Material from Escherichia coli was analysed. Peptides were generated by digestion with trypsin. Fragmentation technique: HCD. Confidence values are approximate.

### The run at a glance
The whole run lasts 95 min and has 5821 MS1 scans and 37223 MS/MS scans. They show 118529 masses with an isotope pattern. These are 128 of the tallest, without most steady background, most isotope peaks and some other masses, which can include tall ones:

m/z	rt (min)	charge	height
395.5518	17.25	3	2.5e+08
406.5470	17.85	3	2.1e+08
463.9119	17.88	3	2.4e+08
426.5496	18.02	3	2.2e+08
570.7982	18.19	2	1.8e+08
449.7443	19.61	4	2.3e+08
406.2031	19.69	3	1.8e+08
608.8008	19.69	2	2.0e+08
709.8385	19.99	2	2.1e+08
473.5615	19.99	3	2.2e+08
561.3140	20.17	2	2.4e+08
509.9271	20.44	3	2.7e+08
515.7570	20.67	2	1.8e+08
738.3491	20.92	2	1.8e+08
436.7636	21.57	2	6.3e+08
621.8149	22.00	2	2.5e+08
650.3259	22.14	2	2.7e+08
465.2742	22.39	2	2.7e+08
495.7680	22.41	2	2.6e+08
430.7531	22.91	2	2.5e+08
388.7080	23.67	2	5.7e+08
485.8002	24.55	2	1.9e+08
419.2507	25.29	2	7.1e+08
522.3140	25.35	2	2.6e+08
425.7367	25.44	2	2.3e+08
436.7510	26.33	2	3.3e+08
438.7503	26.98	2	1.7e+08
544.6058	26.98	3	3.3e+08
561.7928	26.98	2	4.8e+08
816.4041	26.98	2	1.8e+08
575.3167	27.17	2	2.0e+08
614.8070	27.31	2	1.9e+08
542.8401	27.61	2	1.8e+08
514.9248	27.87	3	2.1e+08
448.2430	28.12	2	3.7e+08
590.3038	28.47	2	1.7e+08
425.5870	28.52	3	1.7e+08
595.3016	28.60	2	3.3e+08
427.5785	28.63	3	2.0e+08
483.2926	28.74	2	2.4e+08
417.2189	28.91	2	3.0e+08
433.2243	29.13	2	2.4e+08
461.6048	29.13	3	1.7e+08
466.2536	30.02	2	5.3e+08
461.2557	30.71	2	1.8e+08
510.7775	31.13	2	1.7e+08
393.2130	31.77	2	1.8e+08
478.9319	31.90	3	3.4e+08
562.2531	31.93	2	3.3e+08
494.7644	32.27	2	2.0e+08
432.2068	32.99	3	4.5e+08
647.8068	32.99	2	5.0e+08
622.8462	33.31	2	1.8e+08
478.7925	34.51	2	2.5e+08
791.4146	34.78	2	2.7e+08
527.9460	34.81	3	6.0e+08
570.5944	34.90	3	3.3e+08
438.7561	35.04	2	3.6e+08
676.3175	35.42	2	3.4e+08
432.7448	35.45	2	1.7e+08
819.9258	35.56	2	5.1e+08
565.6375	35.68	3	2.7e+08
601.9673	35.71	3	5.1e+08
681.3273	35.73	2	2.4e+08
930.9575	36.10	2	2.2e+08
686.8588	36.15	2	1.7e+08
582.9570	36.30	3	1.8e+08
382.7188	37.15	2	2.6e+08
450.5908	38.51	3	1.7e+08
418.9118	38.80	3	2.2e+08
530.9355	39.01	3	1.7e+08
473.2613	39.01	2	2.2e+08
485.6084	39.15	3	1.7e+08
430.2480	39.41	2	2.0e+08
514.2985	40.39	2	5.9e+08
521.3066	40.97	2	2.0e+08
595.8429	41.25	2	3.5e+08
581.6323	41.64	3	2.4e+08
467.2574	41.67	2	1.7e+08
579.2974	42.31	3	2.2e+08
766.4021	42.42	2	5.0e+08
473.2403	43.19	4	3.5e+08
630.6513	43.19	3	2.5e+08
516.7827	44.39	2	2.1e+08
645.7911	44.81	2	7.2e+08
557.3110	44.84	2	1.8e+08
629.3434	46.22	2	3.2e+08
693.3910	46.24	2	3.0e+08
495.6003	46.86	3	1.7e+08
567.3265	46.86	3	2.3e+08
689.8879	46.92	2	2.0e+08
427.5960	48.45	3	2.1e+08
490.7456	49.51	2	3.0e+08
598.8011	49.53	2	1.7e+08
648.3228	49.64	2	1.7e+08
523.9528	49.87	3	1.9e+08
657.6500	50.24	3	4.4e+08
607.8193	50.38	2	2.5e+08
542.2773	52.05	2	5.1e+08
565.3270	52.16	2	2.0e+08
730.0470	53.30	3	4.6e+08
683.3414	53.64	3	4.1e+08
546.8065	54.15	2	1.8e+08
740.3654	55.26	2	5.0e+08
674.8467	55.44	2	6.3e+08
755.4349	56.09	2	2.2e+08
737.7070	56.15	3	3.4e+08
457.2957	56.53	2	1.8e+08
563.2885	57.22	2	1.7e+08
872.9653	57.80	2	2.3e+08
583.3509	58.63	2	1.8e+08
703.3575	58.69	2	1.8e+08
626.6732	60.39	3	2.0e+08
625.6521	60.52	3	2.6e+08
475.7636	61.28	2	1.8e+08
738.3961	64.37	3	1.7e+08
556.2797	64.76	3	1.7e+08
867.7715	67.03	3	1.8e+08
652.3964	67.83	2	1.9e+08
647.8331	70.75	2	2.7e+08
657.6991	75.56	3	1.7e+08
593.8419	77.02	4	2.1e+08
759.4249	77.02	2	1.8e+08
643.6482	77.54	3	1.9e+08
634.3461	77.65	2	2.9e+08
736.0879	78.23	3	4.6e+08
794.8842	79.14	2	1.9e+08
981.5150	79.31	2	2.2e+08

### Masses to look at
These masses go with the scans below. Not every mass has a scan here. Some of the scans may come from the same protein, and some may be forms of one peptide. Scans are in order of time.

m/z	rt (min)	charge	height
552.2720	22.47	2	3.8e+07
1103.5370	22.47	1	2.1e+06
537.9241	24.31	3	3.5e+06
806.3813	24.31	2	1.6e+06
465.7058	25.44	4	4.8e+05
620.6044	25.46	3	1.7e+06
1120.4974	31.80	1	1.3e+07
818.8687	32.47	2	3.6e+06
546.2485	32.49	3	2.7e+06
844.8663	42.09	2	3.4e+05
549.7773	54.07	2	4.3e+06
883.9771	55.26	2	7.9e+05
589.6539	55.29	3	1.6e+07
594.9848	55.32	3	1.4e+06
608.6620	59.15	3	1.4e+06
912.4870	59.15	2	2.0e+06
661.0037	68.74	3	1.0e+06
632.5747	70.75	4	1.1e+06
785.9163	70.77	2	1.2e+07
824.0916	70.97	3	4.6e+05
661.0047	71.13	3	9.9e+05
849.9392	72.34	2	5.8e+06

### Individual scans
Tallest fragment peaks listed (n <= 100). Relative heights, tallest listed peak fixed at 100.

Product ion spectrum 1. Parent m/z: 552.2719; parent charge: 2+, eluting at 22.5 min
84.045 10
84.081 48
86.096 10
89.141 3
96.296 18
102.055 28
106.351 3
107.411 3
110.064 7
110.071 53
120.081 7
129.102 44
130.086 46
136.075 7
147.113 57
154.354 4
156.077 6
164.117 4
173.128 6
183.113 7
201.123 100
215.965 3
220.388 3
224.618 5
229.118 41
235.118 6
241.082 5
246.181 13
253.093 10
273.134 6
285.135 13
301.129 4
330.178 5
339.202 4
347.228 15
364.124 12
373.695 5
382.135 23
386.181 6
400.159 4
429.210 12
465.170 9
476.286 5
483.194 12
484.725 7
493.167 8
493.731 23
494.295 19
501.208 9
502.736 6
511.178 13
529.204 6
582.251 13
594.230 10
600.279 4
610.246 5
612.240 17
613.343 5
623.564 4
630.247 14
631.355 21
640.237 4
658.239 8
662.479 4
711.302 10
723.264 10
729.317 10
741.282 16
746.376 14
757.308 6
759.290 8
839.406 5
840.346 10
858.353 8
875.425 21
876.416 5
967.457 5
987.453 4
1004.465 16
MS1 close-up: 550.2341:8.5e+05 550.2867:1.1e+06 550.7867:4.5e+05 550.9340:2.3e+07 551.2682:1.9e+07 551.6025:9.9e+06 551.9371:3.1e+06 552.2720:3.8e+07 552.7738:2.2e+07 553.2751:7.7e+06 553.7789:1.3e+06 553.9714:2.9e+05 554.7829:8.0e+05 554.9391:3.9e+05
First choice: VEEDHFTVK (prob. 99%)
Peak annotations: 84.045 = imm. E-H2O, 84.081 = imm. K-NH3, 102.055 = imm. E, 110.071 = imm. H, 120.081 = imm. F, 129.102 = y1-H2O, 130.086 = y1-NH3, 147.113 = y1, 201.123 = a2, 229.118 = b2, 246.181 = y2, 253.093 = int(DH), 285.135 = int(HF), 347.228 = y3, 364.124 = int(EDH-H2O), 373.695 = y6^2, 382.135 = int(EDH), 386.181 = int(HFT), 400.159 = int(DHF), 429.210 = y7-H2O^2, 476.286 = y4-H2O, 493.731 = y8-H2O^2, 494.295 = y4, 501.208 = int(DHFT), 502.736 = y8^2, 511.178 = int(EEDH), 529.204 = int(EDHF), 582.251 = a5, 610.246 = b5, 613.343 = y5-H2O, 631.355 = y5, 729.317 = a6, 746.376 = y6, 757.308 = b6, 840.346 = b7-H2O, 858.353 = b7, 875.425 = y7, 1004.465 = y8

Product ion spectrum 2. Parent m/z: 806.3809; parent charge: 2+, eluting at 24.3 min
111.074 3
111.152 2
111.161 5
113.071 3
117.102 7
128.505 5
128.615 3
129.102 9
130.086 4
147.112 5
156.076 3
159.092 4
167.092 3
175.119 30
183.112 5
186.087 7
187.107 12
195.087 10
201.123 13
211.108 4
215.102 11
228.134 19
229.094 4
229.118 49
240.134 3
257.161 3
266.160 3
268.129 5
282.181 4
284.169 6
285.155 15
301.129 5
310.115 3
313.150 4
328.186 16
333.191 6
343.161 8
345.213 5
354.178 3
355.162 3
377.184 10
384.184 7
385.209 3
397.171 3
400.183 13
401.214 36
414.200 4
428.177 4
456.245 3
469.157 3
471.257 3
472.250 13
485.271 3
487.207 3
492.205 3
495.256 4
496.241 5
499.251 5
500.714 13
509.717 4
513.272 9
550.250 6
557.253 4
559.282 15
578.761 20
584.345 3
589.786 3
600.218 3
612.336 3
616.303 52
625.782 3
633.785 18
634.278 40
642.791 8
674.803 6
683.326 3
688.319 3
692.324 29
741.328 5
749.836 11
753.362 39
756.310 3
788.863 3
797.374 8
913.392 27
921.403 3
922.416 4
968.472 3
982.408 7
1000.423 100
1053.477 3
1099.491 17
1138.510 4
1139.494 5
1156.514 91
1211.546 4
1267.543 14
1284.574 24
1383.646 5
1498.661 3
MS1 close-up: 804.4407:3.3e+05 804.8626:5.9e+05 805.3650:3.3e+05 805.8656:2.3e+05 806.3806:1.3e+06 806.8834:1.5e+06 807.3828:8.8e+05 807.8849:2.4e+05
First choice: IDVQGVSC(cam)HGSAPER (prob. 99%)
Peak annotations: 167.092 = int(HG-CO), 175.119 = y1, 186.087 = int(QG), 187.107 = int(VS), 195.087 = int(HG), 201.123 = a2, 211.108 = b2-H2O, 215.102 = int(DV), 228.134 = int(VQ), 229.118 = b2, 285.155 = int(VQG), 313.150 = int(GSAP), 328.186 = b3, 343.161 = int(DVQ), 377.184 = y7^2, 384.184 = y3-NH3, 400.183 = int(DVQG), 401.214 = y3, 456.245 = b4, 472.250 = y4, 492.205 = y9-NH3^2, 495.256 = b5-H2O, 496.241 = b5-NH3, 500.714 = y9^2, 550.250 = y10^2, 559.282 = y5, 578.761 = y11^2, 612.336 = b6, 616.303 = y6, 633.785 = y12-H2O^2, 634.278 = y12-NH3^2, 642.791 = y12^2, 692.324 = y13^2, 741.328 = y14-NH3^2, 749.836 = y14^2, 753.362 = y7, 797.374 = p-H2O^2, 913.392 = y8, 982.408 = y9-H2O, 1000.423 = y9, 1053.477 = b10, 1099.491 = y10, 1138.510 = y11-H2O, 1139.494 = y11-NH3, 1156.514 = y11, 1211.546 = b12, 1267.543 = y12-NH3, 1284.574 = y12, 1383.646 = y13, 1498.661 = y14

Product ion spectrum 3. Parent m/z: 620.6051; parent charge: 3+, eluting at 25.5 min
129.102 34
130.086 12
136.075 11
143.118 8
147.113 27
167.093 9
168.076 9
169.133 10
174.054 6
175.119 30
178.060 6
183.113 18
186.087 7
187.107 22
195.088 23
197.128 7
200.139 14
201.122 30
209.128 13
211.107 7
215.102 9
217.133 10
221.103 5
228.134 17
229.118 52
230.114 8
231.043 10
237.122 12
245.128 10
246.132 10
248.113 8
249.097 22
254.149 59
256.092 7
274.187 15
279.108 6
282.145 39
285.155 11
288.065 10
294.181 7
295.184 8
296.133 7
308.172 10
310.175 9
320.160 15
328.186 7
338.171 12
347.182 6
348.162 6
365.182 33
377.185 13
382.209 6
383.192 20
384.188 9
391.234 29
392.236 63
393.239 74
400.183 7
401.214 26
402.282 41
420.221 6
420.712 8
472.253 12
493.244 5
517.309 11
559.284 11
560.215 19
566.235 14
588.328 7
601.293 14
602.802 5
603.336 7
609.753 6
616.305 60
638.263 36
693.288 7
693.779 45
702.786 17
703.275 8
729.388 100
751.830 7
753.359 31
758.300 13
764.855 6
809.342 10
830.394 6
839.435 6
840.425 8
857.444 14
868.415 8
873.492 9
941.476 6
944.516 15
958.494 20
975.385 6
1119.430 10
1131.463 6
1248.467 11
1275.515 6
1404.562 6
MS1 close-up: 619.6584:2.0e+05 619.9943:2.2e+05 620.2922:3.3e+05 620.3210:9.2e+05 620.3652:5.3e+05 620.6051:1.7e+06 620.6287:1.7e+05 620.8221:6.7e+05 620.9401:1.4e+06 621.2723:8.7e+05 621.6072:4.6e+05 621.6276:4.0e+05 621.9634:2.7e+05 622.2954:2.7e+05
Against scan 2, the neutral mass is about 248.05 Da heavier. Recurring here: scan 2's b3, y1, y3, y4, y5, y6, y7 and y7^2. Moved by the same mass, divided by the ion's charge: scan 2's y9 to 1248.467, y11 to 1404.562, y11^2 to 702.786.
First choice: IDVQGVSC(gsh)HGSAPER (prob. 90%)
Peak annotations: 175.119 = y1, 201.122 = a2, 211.107 = b2-H2O, 229.118 = b2, 285.155 = int(VQG), 310.175 = b3-H2O, 328.186 = b3, 377.185 = y7^2, 384.188 = y3-NH3, 400.183 = int(DVQG), 401.214 = y3, 472.253 = y4, 559.284 = y5, 616.305 = y6, 693.779 = y11-H2O^2, 702.786 = y11^2, 753.359 = y7, 758.300 = y12-NH3^2, 1248.467 = y9, 1404.562 = y11

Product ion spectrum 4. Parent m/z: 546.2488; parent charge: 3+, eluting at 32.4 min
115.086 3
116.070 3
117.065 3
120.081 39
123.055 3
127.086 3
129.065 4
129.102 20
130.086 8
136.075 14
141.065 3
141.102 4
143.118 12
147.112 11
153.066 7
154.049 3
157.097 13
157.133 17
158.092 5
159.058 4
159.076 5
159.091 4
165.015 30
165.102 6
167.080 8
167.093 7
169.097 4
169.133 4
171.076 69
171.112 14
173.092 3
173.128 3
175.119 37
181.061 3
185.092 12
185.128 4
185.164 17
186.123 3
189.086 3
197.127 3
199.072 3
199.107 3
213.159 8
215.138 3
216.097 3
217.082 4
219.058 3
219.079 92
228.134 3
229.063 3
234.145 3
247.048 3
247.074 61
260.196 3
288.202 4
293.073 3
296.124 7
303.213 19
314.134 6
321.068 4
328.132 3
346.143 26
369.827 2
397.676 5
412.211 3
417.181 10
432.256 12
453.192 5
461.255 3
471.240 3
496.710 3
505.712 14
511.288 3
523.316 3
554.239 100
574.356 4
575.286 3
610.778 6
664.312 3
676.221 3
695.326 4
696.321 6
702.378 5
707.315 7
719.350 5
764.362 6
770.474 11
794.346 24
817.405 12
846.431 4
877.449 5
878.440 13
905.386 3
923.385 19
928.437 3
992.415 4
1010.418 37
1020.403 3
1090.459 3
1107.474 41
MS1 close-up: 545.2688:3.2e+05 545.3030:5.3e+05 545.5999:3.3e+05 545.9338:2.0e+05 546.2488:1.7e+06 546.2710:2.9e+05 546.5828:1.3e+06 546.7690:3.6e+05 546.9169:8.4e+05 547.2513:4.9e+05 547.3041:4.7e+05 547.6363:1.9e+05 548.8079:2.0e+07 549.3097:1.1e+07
First choice: DMVAIPSESC(cam)DEKR (prob. 99%)
Peak annotations: 143.118 = int(VA-CO), 157.097 = int(PS-CO), 157.133 = int(AI-CO), 158.092 = y1-NH3, 167.080 = int(PS-H2O), 171.112 = int(VA), 175.119 = y1, 185.092 = int(PS), 185.128 = int(AI), 189.086 = int(SE-CO), 199.072 = int(SE-H2O), 217.082 = int(SE), 219.079 = a2, 229.063 = b2-H2O, 247.074 = b2, 296.124 = int(PSE-H2O), 303.213 = y2, 314.134 = int(PSE), 328.132 = b3-H2O, 346.143 = b3, 397.676 = y6^2, 417.181 = b4, 432.256 = y3, 453.192 = y7-H2O^2, 496.710 = y8-H2O^2, 505.712 = y8^2, 554.239 = y9^2, 610.778 = y10^2, 676.221 = int(PSESC(cam)D), 707.315 = y5, 794.346 = y6, 905.386 = y7-H2O, 923.385 = y7, 992.415 = y8-H2O, 1010.418 = y8, 1090.459 = b10, 1107.474 = y9

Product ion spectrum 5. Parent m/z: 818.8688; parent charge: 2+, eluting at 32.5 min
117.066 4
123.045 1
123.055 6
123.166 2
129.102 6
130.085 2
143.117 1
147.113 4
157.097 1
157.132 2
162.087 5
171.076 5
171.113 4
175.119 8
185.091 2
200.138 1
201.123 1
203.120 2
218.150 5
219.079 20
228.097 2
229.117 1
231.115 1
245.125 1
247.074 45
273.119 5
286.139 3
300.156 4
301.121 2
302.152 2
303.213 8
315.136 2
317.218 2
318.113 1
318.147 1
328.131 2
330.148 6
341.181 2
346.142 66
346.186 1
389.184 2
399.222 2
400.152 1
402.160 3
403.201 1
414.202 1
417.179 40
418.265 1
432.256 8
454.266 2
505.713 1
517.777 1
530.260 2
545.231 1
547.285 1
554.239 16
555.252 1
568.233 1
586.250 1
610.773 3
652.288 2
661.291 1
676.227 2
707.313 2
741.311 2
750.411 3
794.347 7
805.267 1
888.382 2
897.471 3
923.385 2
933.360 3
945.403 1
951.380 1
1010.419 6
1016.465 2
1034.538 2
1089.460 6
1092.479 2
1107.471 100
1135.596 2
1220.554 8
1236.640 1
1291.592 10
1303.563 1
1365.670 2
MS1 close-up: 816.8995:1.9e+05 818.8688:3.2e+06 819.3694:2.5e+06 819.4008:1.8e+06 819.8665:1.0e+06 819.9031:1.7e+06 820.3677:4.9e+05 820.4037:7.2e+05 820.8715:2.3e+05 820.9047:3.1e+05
The same neutral mass as scan 4, in a different charge state and at about the same time. The peaks in common include scan 4's y3, y5, y6, y7, y8, y8^2, y9 and y9^2.
First choice: DMVAIPSESC(cam)DEKR (prob. 99%)
Peak annotations: 143.117 = int(VA-CO), 157.097 = int(PS-CO), 171.113 = int(VA), 175.119 = y1, 185.091 = int(PS), 203.120 = int(MV-CO), 219.079 = a2, 231.115 = int(MV), 247.074 = b2, 302.152 = int(MVA), 303.213 = y2, 318.147 = a3, 328.131 = b3-H2O, 346.142 = b3, 389.184 = a4, 417.179 = b4, 432.256 = y3, 505.713 = y8^2, 530.260 = b5, 545.231 = y9-H2O^2, 547.285 = y4, 554.239 = y9^2, 676.227 = int(PSESC(cam)D), 707.313 = y5, 794.347 = y6, 923.385 = y7, 1010.419 = y8, 1089.460 = y9-H2O, 1107.471 = y9, 1220.554 = y10, 1291.592 = y11

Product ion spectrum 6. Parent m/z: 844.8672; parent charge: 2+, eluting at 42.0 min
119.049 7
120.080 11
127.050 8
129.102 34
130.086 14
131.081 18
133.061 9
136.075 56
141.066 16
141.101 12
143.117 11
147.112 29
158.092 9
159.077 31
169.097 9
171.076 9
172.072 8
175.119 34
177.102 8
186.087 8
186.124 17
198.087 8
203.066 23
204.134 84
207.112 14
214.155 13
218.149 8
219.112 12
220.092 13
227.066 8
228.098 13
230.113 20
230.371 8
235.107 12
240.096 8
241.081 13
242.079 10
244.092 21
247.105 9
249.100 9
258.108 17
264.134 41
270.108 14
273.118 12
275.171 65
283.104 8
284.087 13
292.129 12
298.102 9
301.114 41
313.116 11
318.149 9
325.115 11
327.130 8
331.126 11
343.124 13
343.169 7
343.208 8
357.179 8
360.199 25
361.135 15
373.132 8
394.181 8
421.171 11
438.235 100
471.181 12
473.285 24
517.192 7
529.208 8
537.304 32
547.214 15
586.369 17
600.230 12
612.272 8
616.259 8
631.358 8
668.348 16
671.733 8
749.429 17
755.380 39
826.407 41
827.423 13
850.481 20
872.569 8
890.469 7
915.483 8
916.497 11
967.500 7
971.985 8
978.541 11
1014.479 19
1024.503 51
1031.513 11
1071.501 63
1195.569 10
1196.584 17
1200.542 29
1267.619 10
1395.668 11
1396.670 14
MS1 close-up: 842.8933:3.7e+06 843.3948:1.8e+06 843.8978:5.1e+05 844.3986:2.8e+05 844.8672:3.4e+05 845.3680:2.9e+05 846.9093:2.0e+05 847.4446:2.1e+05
First choice: GTSDQEGGMASMVYAGK (prob. 99%)
Peak annotations: 129.102 = y1-H2O, 130.086 = y1-NH3, 131.081 = a2, 136.075 = imm. Y, 141.066 = b2-H2O, 147.112 = y1, 159.077 = b2, 186.124 = y2-H2O, 203.066 = int(SD), 204.134 = y2, 207.112 = int(YA-CO), 228.098 = b3-H2O, 230.113 = int(QE-CO), 235.107 = int(YA), 240.096 = int(QE-H2O), 244.092 = int(DQ), 258.108 = int(QE), 275.171 = y3, 292.129 = int(YAG), 313.116 = int(SDQ-H2O), 318.149 = int(SMV), 331.126 = int(SDQ), 343.124 = b4-H2O, 361.135 = b4, 394.181 = int(MVY), 438.235 = y4, 471.181 = b5-H2O, 537.304 = y5, 600.230 = b6-H2O, 668.348 = y6, 755.380 = y7, 826.407 = y8, 1014.479 = y10, 1071.501 = y11, 1200.542 = y12

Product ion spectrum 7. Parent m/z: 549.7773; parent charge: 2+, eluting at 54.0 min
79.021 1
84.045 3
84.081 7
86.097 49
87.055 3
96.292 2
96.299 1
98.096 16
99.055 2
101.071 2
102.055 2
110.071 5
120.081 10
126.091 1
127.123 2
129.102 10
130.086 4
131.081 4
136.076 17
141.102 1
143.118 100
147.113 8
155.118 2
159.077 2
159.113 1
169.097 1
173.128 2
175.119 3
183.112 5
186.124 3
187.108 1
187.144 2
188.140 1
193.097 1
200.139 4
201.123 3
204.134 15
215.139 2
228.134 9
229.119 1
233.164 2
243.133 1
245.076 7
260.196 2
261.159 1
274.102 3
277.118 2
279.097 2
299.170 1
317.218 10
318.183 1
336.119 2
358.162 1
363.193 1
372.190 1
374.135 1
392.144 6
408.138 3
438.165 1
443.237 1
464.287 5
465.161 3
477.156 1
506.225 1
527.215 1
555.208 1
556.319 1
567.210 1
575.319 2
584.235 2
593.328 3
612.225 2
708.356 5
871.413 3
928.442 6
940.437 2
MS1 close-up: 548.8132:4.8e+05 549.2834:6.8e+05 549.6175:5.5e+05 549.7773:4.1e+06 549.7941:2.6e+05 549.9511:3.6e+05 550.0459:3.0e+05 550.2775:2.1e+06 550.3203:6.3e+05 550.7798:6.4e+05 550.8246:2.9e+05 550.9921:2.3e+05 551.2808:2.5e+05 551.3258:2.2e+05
First choice: (cam)-LGYDEFLGK (prob. 90%)
Peak annotations: 84.045 = imm. E-H2O, 84.081 = imm. K-NH3, 86.097 = imm. L/I, 102.055 = imm. E, 120.081 = imm. F, 129.102 = y1-H2O, 130.086 = y1-NH3, 136.076 = imm. Y, 143.118 = a1, 147.113 = y1, 186.124 = y2-H2O, 187.108 = y2-NH3, 200.139 = a2, 204.134 = y2, 228.134 = b2, 233.164 = int(FL-CO), 245.076 = int(DE), 261.159 = int(FL), 277.118 = int(EF), 279.097 = int(YD), 317.218 = y3, 318.183 = int(FLG), 336.119 = int(GYD), 374.135 = int(DEF-H2O), 392.144 = int(DEF), 408.138 = int(YDE), 464.287 = y4, 465.161 = int(GYDE), 506.225 = b4, 555.208 = int(YDEF), 575.319 = y5-H2O, 593.328 = y5, 708.356 = y6, 871.413 = y7, 928.442 = y8

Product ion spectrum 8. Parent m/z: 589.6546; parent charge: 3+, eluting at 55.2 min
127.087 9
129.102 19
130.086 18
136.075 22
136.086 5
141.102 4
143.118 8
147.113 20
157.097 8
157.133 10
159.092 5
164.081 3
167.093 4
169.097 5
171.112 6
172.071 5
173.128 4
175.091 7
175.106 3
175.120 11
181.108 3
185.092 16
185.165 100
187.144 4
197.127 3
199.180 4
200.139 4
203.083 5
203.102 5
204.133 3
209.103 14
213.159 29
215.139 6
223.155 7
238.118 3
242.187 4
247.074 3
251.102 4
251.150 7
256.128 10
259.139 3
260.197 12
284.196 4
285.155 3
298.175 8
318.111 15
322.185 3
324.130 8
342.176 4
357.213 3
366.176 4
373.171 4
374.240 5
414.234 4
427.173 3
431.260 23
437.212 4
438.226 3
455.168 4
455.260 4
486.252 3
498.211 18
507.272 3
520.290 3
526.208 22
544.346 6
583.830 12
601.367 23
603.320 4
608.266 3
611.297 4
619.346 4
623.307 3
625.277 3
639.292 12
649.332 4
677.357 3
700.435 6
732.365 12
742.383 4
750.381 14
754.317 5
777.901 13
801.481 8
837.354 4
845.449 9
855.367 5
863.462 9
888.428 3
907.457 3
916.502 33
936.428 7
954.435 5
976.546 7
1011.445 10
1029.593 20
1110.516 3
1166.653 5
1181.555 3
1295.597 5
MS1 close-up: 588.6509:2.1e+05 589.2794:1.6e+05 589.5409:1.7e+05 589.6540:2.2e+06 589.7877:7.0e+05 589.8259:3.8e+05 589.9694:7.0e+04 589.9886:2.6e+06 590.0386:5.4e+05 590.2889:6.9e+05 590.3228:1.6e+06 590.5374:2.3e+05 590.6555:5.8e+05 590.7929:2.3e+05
First choice: LVAMDAHIDTVGIGNIK (prob. 99%)
Peak annotations: 129.102 = y1-H2O, 130.086 = y1-NH3, 143.118 = int(VA-CO), 147.113 = y1, 157.097 = int(VG), 171.112 = int(VA), 172.071 = int(GN), 175.091 = int(AM-CO), 181.108 = int(AH-CO), 185.165 = a2, 203.083 = int(AM), 209.103 = int(AH), 213.159 = b2, 223.155 = int(HI-CO), 242.187 = y2-H2O, 247.074 = int(MD), 251.150 = int(HI), 260.197 = y2, 284.196 = b3, 285.155 = int(IGN), 318.111 = int(AMD), 322.185 = int(AHI), 324.130 = int(DAH), 342.176 = int(GIGN), 357.213 = y3-NH3, 366.176 = int(HID), 373.171 = int(DTVG), 374.240 = y3, 414.234 = y4-NH3, 431.260 = y4, 437.212 = int(DAHI), 455.168 = int(MDAH), 544.346 = y5, 583.830 = y11^2, 601.367 = y6, 619.346 = y12^2, 700.435 = y7, 742.383 = y14^2, 777.901 = y15^2, 801.481 = y8, 916.502 = y9, 1029.593 = y10, 1166.653 = y11

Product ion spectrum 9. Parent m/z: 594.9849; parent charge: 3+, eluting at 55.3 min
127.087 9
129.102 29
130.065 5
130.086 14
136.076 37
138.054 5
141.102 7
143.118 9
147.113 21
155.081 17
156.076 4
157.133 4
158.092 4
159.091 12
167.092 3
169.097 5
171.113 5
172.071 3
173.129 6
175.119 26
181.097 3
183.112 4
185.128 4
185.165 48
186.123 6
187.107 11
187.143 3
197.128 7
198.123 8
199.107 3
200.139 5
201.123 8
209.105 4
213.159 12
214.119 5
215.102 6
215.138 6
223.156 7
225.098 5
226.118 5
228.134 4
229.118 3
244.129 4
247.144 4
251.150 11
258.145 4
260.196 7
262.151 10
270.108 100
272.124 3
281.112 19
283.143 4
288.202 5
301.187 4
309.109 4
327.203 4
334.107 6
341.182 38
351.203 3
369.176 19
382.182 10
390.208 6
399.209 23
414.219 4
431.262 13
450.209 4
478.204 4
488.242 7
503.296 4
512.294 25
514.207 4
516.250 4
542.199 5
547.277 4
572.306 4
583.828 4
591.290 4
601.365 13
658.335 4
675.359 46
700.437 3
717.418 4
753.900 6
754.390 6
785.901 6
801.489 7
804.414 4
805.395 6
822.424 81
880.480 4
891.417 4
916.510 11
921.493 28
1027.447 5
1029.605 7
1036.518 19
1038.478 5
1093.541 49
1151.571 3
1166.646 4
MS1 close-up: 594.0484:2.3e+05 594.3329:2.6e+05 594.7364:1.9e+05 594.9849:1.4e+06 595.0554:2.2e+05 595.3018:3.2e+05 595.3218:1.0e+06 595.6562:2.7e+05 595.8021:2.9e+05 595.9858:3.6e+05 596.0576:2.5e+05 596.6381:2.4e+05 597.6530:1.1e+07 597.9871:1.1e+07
Compared with scan 8, this peptide measures about 15.99 Da heavier. The peaks in common include scan 8's y4, y6, y7, y8, y9, y10, y11 and y11^2. Moved by the same mass, divided by the ion's charge: scan 8's y15^2 to 785.901.
First choice: LVAM(ox)DAHIDTVGIGNIK (prob. 99%)
Peak annotations: 129.102 = y1-H2O, 130.086 = y1-NH3, 147.113 = y1, 185.165 = a2, 213.159 = b2, 260.196 = y2, 301.187 = y6^2, 431.262 = y4, 583.828 = y11^2, 601.365 = y6, 700.437 = y7, 753.900 = y15-CH4SO^2, 785.901 = y15^2, 801.489 = y8, 916.510 = y9, 1029.605 = y10, 1166.646 = y11

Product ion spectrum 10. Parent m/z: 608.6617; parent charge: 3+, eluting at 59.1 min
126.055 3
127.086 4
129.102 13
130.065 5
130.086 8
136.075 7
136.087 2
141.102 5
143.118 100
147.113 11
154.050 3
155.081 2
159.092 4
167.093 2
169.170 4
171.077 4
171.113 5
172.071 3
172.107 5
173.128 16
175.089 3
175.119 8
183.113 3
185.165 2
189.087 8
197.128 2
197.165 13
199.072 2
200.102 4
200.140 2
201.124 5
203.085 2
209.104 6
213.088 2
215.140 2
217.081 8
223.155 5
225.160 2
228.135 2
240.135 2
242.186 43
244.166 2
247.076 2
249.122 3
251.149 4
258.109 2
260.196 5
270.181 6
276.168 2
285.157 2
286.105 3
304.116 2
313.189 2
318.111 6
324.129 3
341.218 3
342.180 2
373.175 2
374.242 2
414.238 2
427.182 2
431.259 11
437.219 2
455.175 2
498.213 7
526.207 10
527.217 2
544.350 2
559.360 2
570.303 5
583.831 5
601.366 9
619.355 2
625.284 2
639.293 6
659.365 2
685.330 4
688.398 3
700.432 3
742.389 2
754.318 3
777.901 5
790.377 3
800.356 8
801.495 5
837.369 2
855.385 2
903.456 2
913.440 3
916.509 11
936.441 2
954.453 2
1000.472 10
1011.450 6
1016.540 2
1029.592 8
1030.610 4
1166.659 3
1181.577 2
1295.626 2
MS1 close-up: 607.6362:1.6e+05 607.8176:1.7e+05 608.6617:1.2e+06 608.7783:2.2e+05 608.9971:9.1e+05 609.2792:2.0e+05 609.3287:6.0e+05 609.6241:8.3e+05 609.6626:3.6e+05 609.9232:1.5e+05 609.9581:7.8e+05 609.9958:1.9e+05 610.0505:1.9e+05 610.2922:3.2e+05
Compared with scan 8, this peptide measures about 57.02 Da heavier. The peaks in common include that scan's y8, y9, y10, y11, y11^2, y12^2, y14^2 and y15^2. Shifted by that mass: that scan's b2 to 270.181, b3 to 341.218.
First choice: (cam)-LVAMDAHIDTVGIGNIK (prob. 90%)
Peak annotations: 129.102 = y1-H2O, 130.086 = y1-NH3, 143.118 = a1, 147.113 = y1, 171.113 = b1, 172.071 = int(GN), 173.128 = int(TV-CO), 175.089 = int(AM-CO), 183.113 = int(TV-H2O), 189.087 = int(DT-CO), 199.072 = int(DT-H2O), 200.140 = int(NI-CO), 201.124 = int(TV), 203.085 = int(AM), 209.104 = int(AH), 217.081 = int(DT), 223.155 = int(HI-CO), 228.135 = int(NI), 242.186 = a2, 247.076 = int(MD), 251.149 = int(HI), 260.196 = y2, 270.181 = b2, 285.157 = int(IGN), 318.111 = int(AMD), 324.129 = int(DAH), 341.218 = b3, 374.242 = y3, 414.238 = y4-NH3, 431.259 = y4, 544.350 = y5, 583.831 = y11^2, 601.366 = y6, 619.355 = y12^2, 700.432 = y7, 742.389 = y14^2, 777.901 = y15^2, 801.495 = y8, 916.509 = y9, 1029.592 = y10, 1166.659 = y11

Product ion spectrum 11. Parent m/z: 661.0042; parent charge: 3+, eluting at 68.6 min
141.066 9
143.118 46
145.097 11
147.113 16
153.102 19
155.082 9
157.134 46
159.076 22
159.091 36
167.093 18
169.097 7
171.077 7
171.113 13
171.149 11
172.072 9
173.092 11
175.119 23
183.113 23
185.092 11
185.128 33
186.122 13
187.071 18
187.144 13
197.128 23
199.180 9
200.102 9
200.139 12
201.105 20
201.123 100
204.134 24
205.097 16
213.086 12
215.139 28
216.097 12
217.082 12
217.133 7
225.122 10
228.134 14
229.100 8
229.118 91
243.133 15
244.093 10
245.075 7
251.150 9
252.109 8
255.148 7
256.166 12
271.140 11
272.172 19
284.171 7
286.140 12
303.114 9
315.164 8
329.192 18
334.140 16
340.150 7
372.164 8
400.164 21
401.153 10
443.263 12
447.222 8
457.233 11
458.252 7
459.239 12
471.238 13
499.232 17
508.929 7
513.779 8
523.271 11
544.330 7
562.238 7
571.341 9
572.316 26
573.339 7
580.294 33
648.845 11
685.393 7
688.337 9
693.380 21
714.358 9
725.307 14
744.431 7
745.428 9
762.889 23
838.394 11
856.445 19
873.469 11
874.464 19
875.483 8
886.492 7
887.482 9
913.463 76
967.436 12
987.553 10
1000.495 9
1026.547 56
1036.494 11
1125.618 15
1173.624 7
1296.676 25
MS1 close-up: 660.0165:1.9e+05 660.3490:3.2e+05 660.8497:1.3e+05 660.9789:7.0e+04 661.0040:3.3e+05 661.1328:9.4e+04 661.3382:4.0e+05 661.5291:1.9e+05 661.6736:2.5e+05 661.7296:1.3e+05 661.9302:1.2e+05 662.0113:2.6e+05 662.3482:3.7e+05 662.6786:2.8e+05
First choice: VEIDPMGNVLGYIGH(cam)GPR (prob. 90%)
Peak annotations: 175.119 = y1, 201.123 = a2, 229.118 = b2, 255.148 = y2-NH3, 271.140 = int(GNV), 272.172 = y2, 303.114 = int(MGN), 329.192 = y3, 400.164 = int(PMGN), 457.233 = b4, 499.232 = int(PMGNV), 513.779 = y9^2, 523.271 = y4, 580.294 = y5, 648.845 = y12^2, 693.380 = y6, 714.358 = y13^2, 762.889 = y14^2, 856.445 = y7, 913.463 = y8, 1026.547 = y9, 1125.618 = y10, 1296.676 = y12

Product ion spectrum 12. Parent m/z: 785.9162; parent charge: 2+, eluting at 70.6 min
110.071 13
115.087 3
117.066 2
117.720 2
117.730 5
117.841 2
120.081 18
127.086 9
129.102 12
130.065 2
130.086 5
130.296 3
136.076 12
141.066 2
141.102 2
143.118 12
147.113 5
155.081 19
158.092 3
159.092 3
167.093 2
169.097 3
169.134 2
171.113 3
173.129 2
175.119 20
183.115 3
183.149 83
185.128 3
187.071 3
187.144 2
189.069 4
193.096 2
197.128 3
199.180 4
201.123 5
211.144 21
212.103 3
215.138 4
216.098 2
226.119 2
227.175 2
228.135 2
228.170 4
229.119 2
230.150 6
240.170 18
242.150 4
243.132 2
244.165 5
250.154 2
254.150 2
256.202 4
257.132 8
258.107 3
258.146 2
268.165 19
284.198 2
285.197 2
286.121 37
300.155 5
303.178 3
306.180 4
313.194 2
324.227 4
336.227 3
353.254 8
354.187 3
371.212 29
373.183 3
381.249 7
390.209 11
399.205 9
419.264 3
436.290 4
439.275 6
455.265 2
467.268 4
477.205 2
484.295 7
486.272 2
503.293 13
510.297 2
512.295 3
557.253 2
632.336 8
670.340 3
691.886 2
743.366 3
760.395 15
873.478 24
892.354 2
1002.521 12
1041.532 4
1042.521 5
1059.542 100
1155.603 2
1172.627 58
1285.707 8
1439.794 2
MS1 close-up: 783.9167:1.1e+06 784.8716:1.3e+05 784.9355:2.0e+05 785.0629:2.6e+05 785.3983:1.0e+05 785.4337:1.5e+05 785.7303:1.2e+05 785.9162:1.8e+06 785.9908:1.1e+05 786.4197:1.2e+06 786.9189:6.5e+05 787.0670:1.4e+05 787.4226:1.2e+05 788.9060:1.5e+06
First choice: MGPILGELQELSQR (prob. 99%)
Peak annotations: 127.086 = int(GP-CO), 143.118 = int(LG-CO), 155.081 = int(GP), 158.092 = y1-NH3, 171.113 = int(LG), 173.129 = int(LS-CO), 175.119 = y1, 183.149 = int(PI-CO), 187.071 = int(GE), 189.069 = b2, 199.180 = int(IL-CO), 201.123 = int(LS), 211.144 = int(PI), 215.138 = int(EL-CO), 216.098 = int(SQ), 227.175 = int(IL), 242.150 = int(LQ), 243.132 = int(EL), 258.107 = int(QE), 268.165 = int(GPI), 284.198 = int(ILG), 286.121 = b3, 300.155 = int(LGE), 303.178 = y2, 324.227 = int(PIL), 371.212 = a4, 373.183 = y3-NH3, 381.249 = int(GPIL), 390.209 = y3, 399.205 = b4, 484.295 = a5, 486.272 = y4-NH3, 503.293 = y4, 512.295 = b5, 632.336 = y5, 691.886 = y12^2, 743.366 = y6-NH3, 760.395 = y6, 873.478 = y7, 1002.521 = y8, 1041.532 = y9-H2O, 1042.521 = y9-NH3, 1059.542 = y9, 1155.603 = y10-NH3, 1172.627 = y10, 1285.707 = y11, 1439.794 = y13

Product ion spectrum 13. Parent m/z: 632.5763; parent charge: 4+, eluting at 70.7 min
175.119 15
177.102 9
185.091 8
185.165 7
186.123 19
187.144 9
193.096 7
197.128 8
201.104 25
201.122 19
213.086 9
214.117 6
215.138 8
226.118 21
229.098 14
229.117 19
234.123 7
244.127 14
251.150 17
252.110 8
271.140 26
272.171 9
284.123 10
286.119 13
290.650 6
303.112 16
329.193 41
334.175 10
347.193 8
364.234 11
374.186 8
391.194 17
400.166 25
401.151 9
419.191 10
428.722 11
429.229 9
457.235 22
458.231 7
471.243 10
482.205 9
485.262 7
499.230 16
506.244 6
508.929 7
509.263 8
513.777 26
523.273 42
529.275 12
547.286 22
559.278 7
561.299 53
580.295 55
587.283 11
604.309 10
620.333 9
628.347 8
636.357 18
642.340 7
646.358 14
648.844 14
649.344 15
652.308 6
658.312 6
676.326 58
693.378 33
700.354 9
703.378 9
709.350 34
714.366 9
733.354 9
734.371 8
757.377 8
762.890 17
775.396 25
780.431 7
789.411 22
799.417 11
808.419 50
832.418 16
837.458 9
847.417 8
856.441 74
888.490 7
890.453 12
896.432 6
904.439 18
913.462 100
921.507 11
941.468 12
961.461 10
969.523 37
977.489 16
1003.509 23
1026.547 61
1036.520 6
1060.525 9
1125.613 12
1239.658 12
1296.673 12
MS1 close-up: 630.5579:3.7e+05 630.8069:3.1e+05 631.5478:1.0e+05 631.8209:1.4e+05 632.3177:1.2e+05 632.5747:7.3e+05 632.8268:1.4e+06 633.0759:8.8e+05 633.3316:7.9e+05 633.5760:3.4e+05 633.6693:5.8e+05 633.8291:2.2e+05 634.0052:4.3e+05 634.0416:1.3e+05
Against scan 11, this peptide measures about 546.29 Da heavier. The peaks in common include scan 11's y8, y9, y9^2, y10, y12, y12^2, y13^2 and y14^2. Moved by the same mass: scan 11's b2 to 775.396 (b7 here), b4 to 1003.509 (b9 here).
First choice: VGFDKVEIDPMGNVLGYIGH(cam)GPR (prob. 90%)
Peak annotations: 175.119 = y1, 185.091 = int(DP-CO), 186.123 = int(NV-CO), 201.104 = int(PM-CO), 201.122 = int(VE-CO), 213.086 = int(DP), 214.117 = int(NV), 229.098 = int(PM), 229.117 = int(VE), 244.127 = int(DK), 252.110 = int(GH(cam)), 271.140 = int(GNV), 272.171 = y2, 286.119 = int(PMG), 290.650 = y5^2, 303.112 = int(MGN), 329.193 = y3, 334.175 = int(LGY), 347.193 = y6^2, 391.194 = a4, 400.166 = int(PMGN), 401.151 = int(DPMG), 419.191 = b4, 428.722 = y7^2, 457.235 = y8^2, 499.230 = int(PMGNV), 506.244 = y4-NH3, 508.929 = y14^3, 509.263 = y14^3 isotope, 513.777 = y9^2, 523.273 = y4, 529.275 = b5-H2O, 547.286 = b5, 580.295 = y5, 620.333 = y11^2, 628.347 = b6-H2O, 646.358 = b6, 648.844 = y12^2, 649.344 = y12^2 isotope, 693.378 = y6, 714.366 = y13^2, 762.890 = y14^2, 775.396 = b7, 856.441 = y7, 888.490 = b8, 896.432 = y8-NH3, 913.462 = y8, 941.468 = y17^2, 1003.509 = b9, 1026.547 = y9, 1125.613 = y10, 1239.658 = y11, 1296.673 = y12

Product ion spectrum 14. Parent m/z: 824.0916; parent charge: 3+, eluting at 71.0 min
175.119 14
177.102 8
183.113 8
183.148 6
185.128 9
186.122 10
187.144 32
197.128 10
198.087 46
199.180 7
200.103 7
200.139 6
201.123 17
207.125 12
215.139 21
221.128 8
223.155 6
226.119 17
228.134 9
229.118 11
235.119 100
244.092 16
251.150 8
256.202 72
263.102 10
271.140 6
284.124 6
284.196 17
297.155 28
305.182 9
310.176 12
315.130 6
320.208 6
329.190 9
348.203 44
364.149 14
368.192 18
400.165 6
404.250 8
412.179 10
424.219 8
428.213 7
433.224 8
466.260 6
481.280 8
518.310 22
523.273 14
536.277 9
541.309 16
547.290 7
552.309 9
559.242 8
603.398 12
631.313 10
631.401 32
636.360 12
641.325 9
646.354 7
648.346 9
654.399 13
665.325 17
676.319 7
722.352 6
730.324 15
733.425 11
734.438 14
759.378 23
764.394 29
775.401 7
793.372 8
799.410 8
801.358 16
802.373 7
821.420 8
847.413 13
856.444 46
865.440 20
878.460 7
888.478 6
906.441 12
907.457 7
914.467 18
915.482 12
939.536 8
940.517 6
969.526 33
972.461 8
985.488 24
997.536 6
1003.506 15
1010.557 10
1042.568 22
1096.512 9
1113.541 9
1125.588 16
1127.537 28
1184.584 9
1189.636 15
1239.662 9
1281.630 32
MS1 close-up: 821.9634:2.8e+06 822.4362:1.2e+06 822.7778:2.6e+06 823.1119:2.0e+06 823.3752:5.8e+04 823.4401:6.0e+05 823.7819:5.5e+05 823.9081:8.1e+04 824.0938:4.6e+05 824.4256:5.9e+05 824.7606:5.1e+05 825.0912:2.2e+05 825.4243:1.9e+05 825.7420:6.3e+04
Relative to scan 13, the neutral mass is about 57.02 Da lighter. Shared peaks include scan 13's b5, b6, b7, b8, b9, y1 and y3. Moved by the same mass: that scan's y4 to 466.260, y5 to 523.273, y6 to 636.360, y7 to 799.410, y8 to 856.444.
First choice: VGFDKVEIDPMGNVLGYIGHGPR (prob. 90%)
Peak annotations: 175.119 = y1, 329.190 = y3, 466.260 = y4, 523.273 = y5, 547.290 = b5, 636.360 = y6, 646.354 = b6, 775.401 = b7, 799.410 = y7, 856.444 = y8, 888.478 = b8, 969.526 = y9, 985.488 = b9-H2O, 1003.506 = b9, 1239.662 = y12

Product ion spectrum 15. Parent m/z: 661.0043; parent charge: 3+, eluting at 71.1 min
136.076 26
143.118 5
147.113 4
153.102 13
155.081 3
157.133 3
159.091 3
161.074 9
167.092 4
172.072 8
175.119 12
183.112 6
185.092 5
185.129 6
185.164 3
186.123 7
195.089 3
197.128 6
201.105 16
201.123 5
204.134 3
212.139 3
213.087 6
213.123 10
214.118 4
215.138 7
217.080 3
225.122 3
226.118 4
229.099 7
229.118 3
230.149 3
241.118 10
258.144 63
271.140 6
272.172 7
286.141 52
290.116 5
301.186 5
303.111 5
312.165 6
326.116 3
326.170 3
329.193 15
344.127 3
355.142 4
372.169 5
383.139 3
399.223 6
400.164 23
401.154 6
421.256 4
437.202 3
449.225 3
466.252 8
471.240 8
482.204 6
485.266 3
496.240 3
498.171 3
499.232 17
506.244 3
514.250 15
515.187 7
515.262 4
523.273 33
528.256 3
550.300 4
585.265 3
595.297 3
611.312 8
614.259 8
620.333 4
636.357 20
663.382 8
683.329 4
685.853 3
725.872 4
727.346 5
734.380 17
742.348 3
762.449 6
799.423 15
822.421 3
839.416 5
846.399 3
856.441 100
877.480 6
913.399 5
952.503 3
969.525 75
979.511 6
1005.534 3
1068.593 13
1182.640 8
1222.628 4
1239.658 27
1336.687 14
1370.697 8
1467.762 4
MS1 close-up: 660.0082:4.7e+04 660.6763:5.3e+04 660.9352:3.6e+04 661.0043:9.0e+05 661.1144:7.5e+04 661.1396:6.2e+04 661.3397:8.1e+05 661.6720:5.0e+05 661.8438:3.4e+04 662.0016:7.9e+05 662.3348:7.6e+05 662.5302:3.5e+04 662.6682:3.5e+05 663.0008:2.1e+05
Same precursor as scan 11, but 2 min later. A modification may sit on another residue here, which would move the fragments between the two sites. Shared peaks include scan 11's y1, y2 and y3.
First choice: (cam)-VEIDPMGNVLGYIGHGPR (prob. 70%); or another sequence or form (prob. 30%)
Peak annotations: 136.076 = imm. Y, 155.081 = int(GP), 167.092 = int(GH-CO), 172.072 = int(GN), 175.119 = y1, 185.092 = int(DP-CO), 186.123 = int(NV-CO), 195.089 = int(GH), 201.105 = int(PM-CO), 201.123 = int(ID-CO), 213.087 = int(DP), 214.118 = int(NV), 229.099 = int(PM), 229.118 = int(ID), 258.144 = a2, 271.140 = int(GNV), 272.172 = y2, 286.141 = b2, 303.111 = int(MGN), 312.165 = y3-NH3, 326.170 = int(IDP), 329.193 = y3, 344.127 = int(DPM), 399.223 = b3, 400.164 = int(PMGN), 449.225 = y4-NH3, 466.252 = y4, 485.266 = y9^2, 496.240 = b4-H2O, 499.232 = int(PMGNV), 506.244 = y5-NH3, 514.250 = b4, 523.273 = y5, 620.333 = y12^2, 636.357 = y6, 685.853 = y13^2, 725.872 = y14-NH3^2, 734.380 = y14^2, 742.348 = b6, 799.423 = y7, 839.416 = y8-NH3, 856.441 = y8, 913.399 = b8, 952.503 = y9-NH3, 969.525 = y9, 1068.593 = y10, 1182.640 = y11, 1222.628 = y12-NH3, 1239.658 = y12, 1370.697 = y13, 1467.762 = y14

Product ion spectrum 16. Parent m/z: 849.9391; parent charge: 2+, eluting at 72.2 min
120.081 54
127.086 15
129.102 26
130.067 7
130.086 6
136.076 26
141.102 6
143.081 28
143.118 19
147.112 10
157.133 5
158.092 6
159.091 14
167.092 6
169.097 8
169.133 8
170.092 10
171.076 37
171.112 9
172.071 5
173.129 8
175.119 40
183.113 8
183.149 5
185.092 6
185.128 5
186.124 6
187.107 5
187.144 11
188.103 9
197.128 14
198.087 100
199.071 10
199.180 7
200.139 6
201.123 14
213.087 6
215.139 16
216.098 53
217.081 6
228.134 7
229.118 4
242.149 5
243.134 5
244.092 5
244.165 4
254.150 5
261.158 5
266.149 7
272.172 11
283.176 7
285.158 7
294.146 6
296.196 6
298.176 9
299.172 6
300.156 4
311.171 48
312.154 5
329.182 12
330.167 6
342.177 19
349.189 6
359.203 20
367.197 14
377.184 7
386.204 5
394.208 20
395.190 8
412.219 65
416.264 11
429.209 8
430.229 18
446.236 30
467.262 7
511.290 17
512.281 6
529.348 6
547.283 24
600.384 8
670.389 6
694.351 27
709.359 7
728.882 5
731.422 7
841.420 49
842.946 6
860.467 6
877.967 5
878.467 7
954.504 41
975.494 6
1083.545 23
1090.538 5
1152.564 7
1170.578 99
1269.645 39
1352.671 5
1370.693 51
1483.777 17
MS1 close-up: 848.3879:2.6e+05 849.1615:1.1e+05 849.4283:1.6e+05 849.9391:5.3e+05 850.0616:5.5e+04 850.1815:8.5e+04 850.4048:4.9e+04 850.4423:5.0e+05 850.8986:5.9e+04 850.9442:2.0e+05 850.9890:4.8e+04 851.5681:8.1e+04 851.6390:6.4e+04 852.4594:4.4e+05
First choice: (cam)-GTLTVSEIFFTSPSR (prob. 75%); or another sequence or form (prob. 25%)
Peak annotations: 120.081 = imm. F, 158.092 = y1-NH3, 169.097 = int(VS-H2O), 173.129 = int(TV-CO), 175.119 = y1, 183.113 = int(TV-H2O), 185.092 = int(SP), 187.107 = int(VS), 187.144 = int(TL-CO), 188.103 = a2, 197.128 = int(TL-H2O), 198.087 = b2-H2O, 199.071 = int(SE-H2O), 201.123 = int(TV), 215.139 = int(TL), 216.098 = b2, 217.081 = int(SE), 243.134 = int(EI), 261.158 = int(IF), 311.171 = b3-H2O, 312.154 = int(SEI-H2O), 329.182 = b3, 330.167 = int(SEI), 342.177 = y3-NH3, 359.203 = y3, 412.219 = b4-H2O, 429.209 = y4-NH3, 430.229 = b4, 446.236 = y4, 511.290 = b5-H2O, 547.283 = y5, 694.351 = y6, 841.420 = y7, 954.504 = y8, 1083.545 = y9, 1152.564 = y10-H2O, 1170.578 = y10, 1269.645 = y11, 1352.671 = y12-H2O, 1370.693 = y12, 1483.777 = y13

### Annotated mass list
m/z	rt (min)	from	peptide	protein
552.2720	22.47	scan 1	VEEDHFTVK	ygeY
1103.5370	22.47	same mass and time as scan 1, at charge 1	VEEDHFTVK	ygeY
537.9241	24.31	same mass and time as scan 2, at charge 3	IDVQGVSC(cam)HGSAPER	ygeY
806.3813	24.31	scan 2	IDVQGVSC(cam)HGSAPER	ygeY
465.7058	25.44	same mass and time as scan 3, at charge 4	IDVQGVSC(gsh)HGSAPER	ygeY
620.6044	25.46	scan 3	IDVQGVSC(gsh)HGSAPER	ygeY
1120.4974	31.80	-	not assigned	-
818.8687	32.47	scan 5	DMVAIPSESC(cam)DEKR	ygeY
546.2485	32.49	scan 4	DMVAIPSESC(cam)DEKR	ygeY
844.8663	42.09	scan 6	GTSDQEGGMASMVYAGK	ygeY
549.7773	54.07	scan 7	(cam)-LGYDEFLGK	ygeY
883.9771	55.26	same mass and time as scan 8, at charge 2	LVAMDAHIDTVGIGNIK	ygeY
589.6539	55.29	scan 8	LVAMDAHIDTVGIGNIK	ygeY
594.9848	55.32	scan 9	LVAM(ox)DAHIDTVGIGNIK	ygeY
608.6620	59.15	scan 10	(cam)-LVAMDAHIDTVGIGNIK	ygeY
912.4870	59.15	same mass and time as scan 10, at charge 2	(cam)-LVAMDAHIDTVGIGNIK	ygeY
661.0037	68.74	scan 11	VEIDPMGNVLGYIGH(cam)GPR	ygeY
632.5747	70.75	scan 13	VGFDKVEIDPMGNVLGYIGH(cam)GPR	ygeY
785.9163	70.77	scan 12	MGPILGELQELSQR	ygeY
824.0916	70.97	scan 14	VGFDKVEIDPMGNVLGYIGHGPR	ygeY
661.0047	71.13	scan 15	(cam)-VEIDPMGNVLGYIGHGPR (uncertain)	ygeY, if the peptide is right
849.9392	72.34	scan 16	(cam)-GTLTVSEIFFTSPSR (uncertain)	ygeY, if the peptide is right

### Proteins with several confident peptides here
- Scans 1, 2, 3, 4, 5, 6, 7, 8, 9, 10, 11, 12, 13 and 14: 9 peptides of Uncharacterized protein YgeY (ygeY, P65809). These scans cover residues 27-40, 52-91, 111-127, 192-206, 214-236 and 318-326 of its 403 residues. Scans 15 and 16 may belong here too.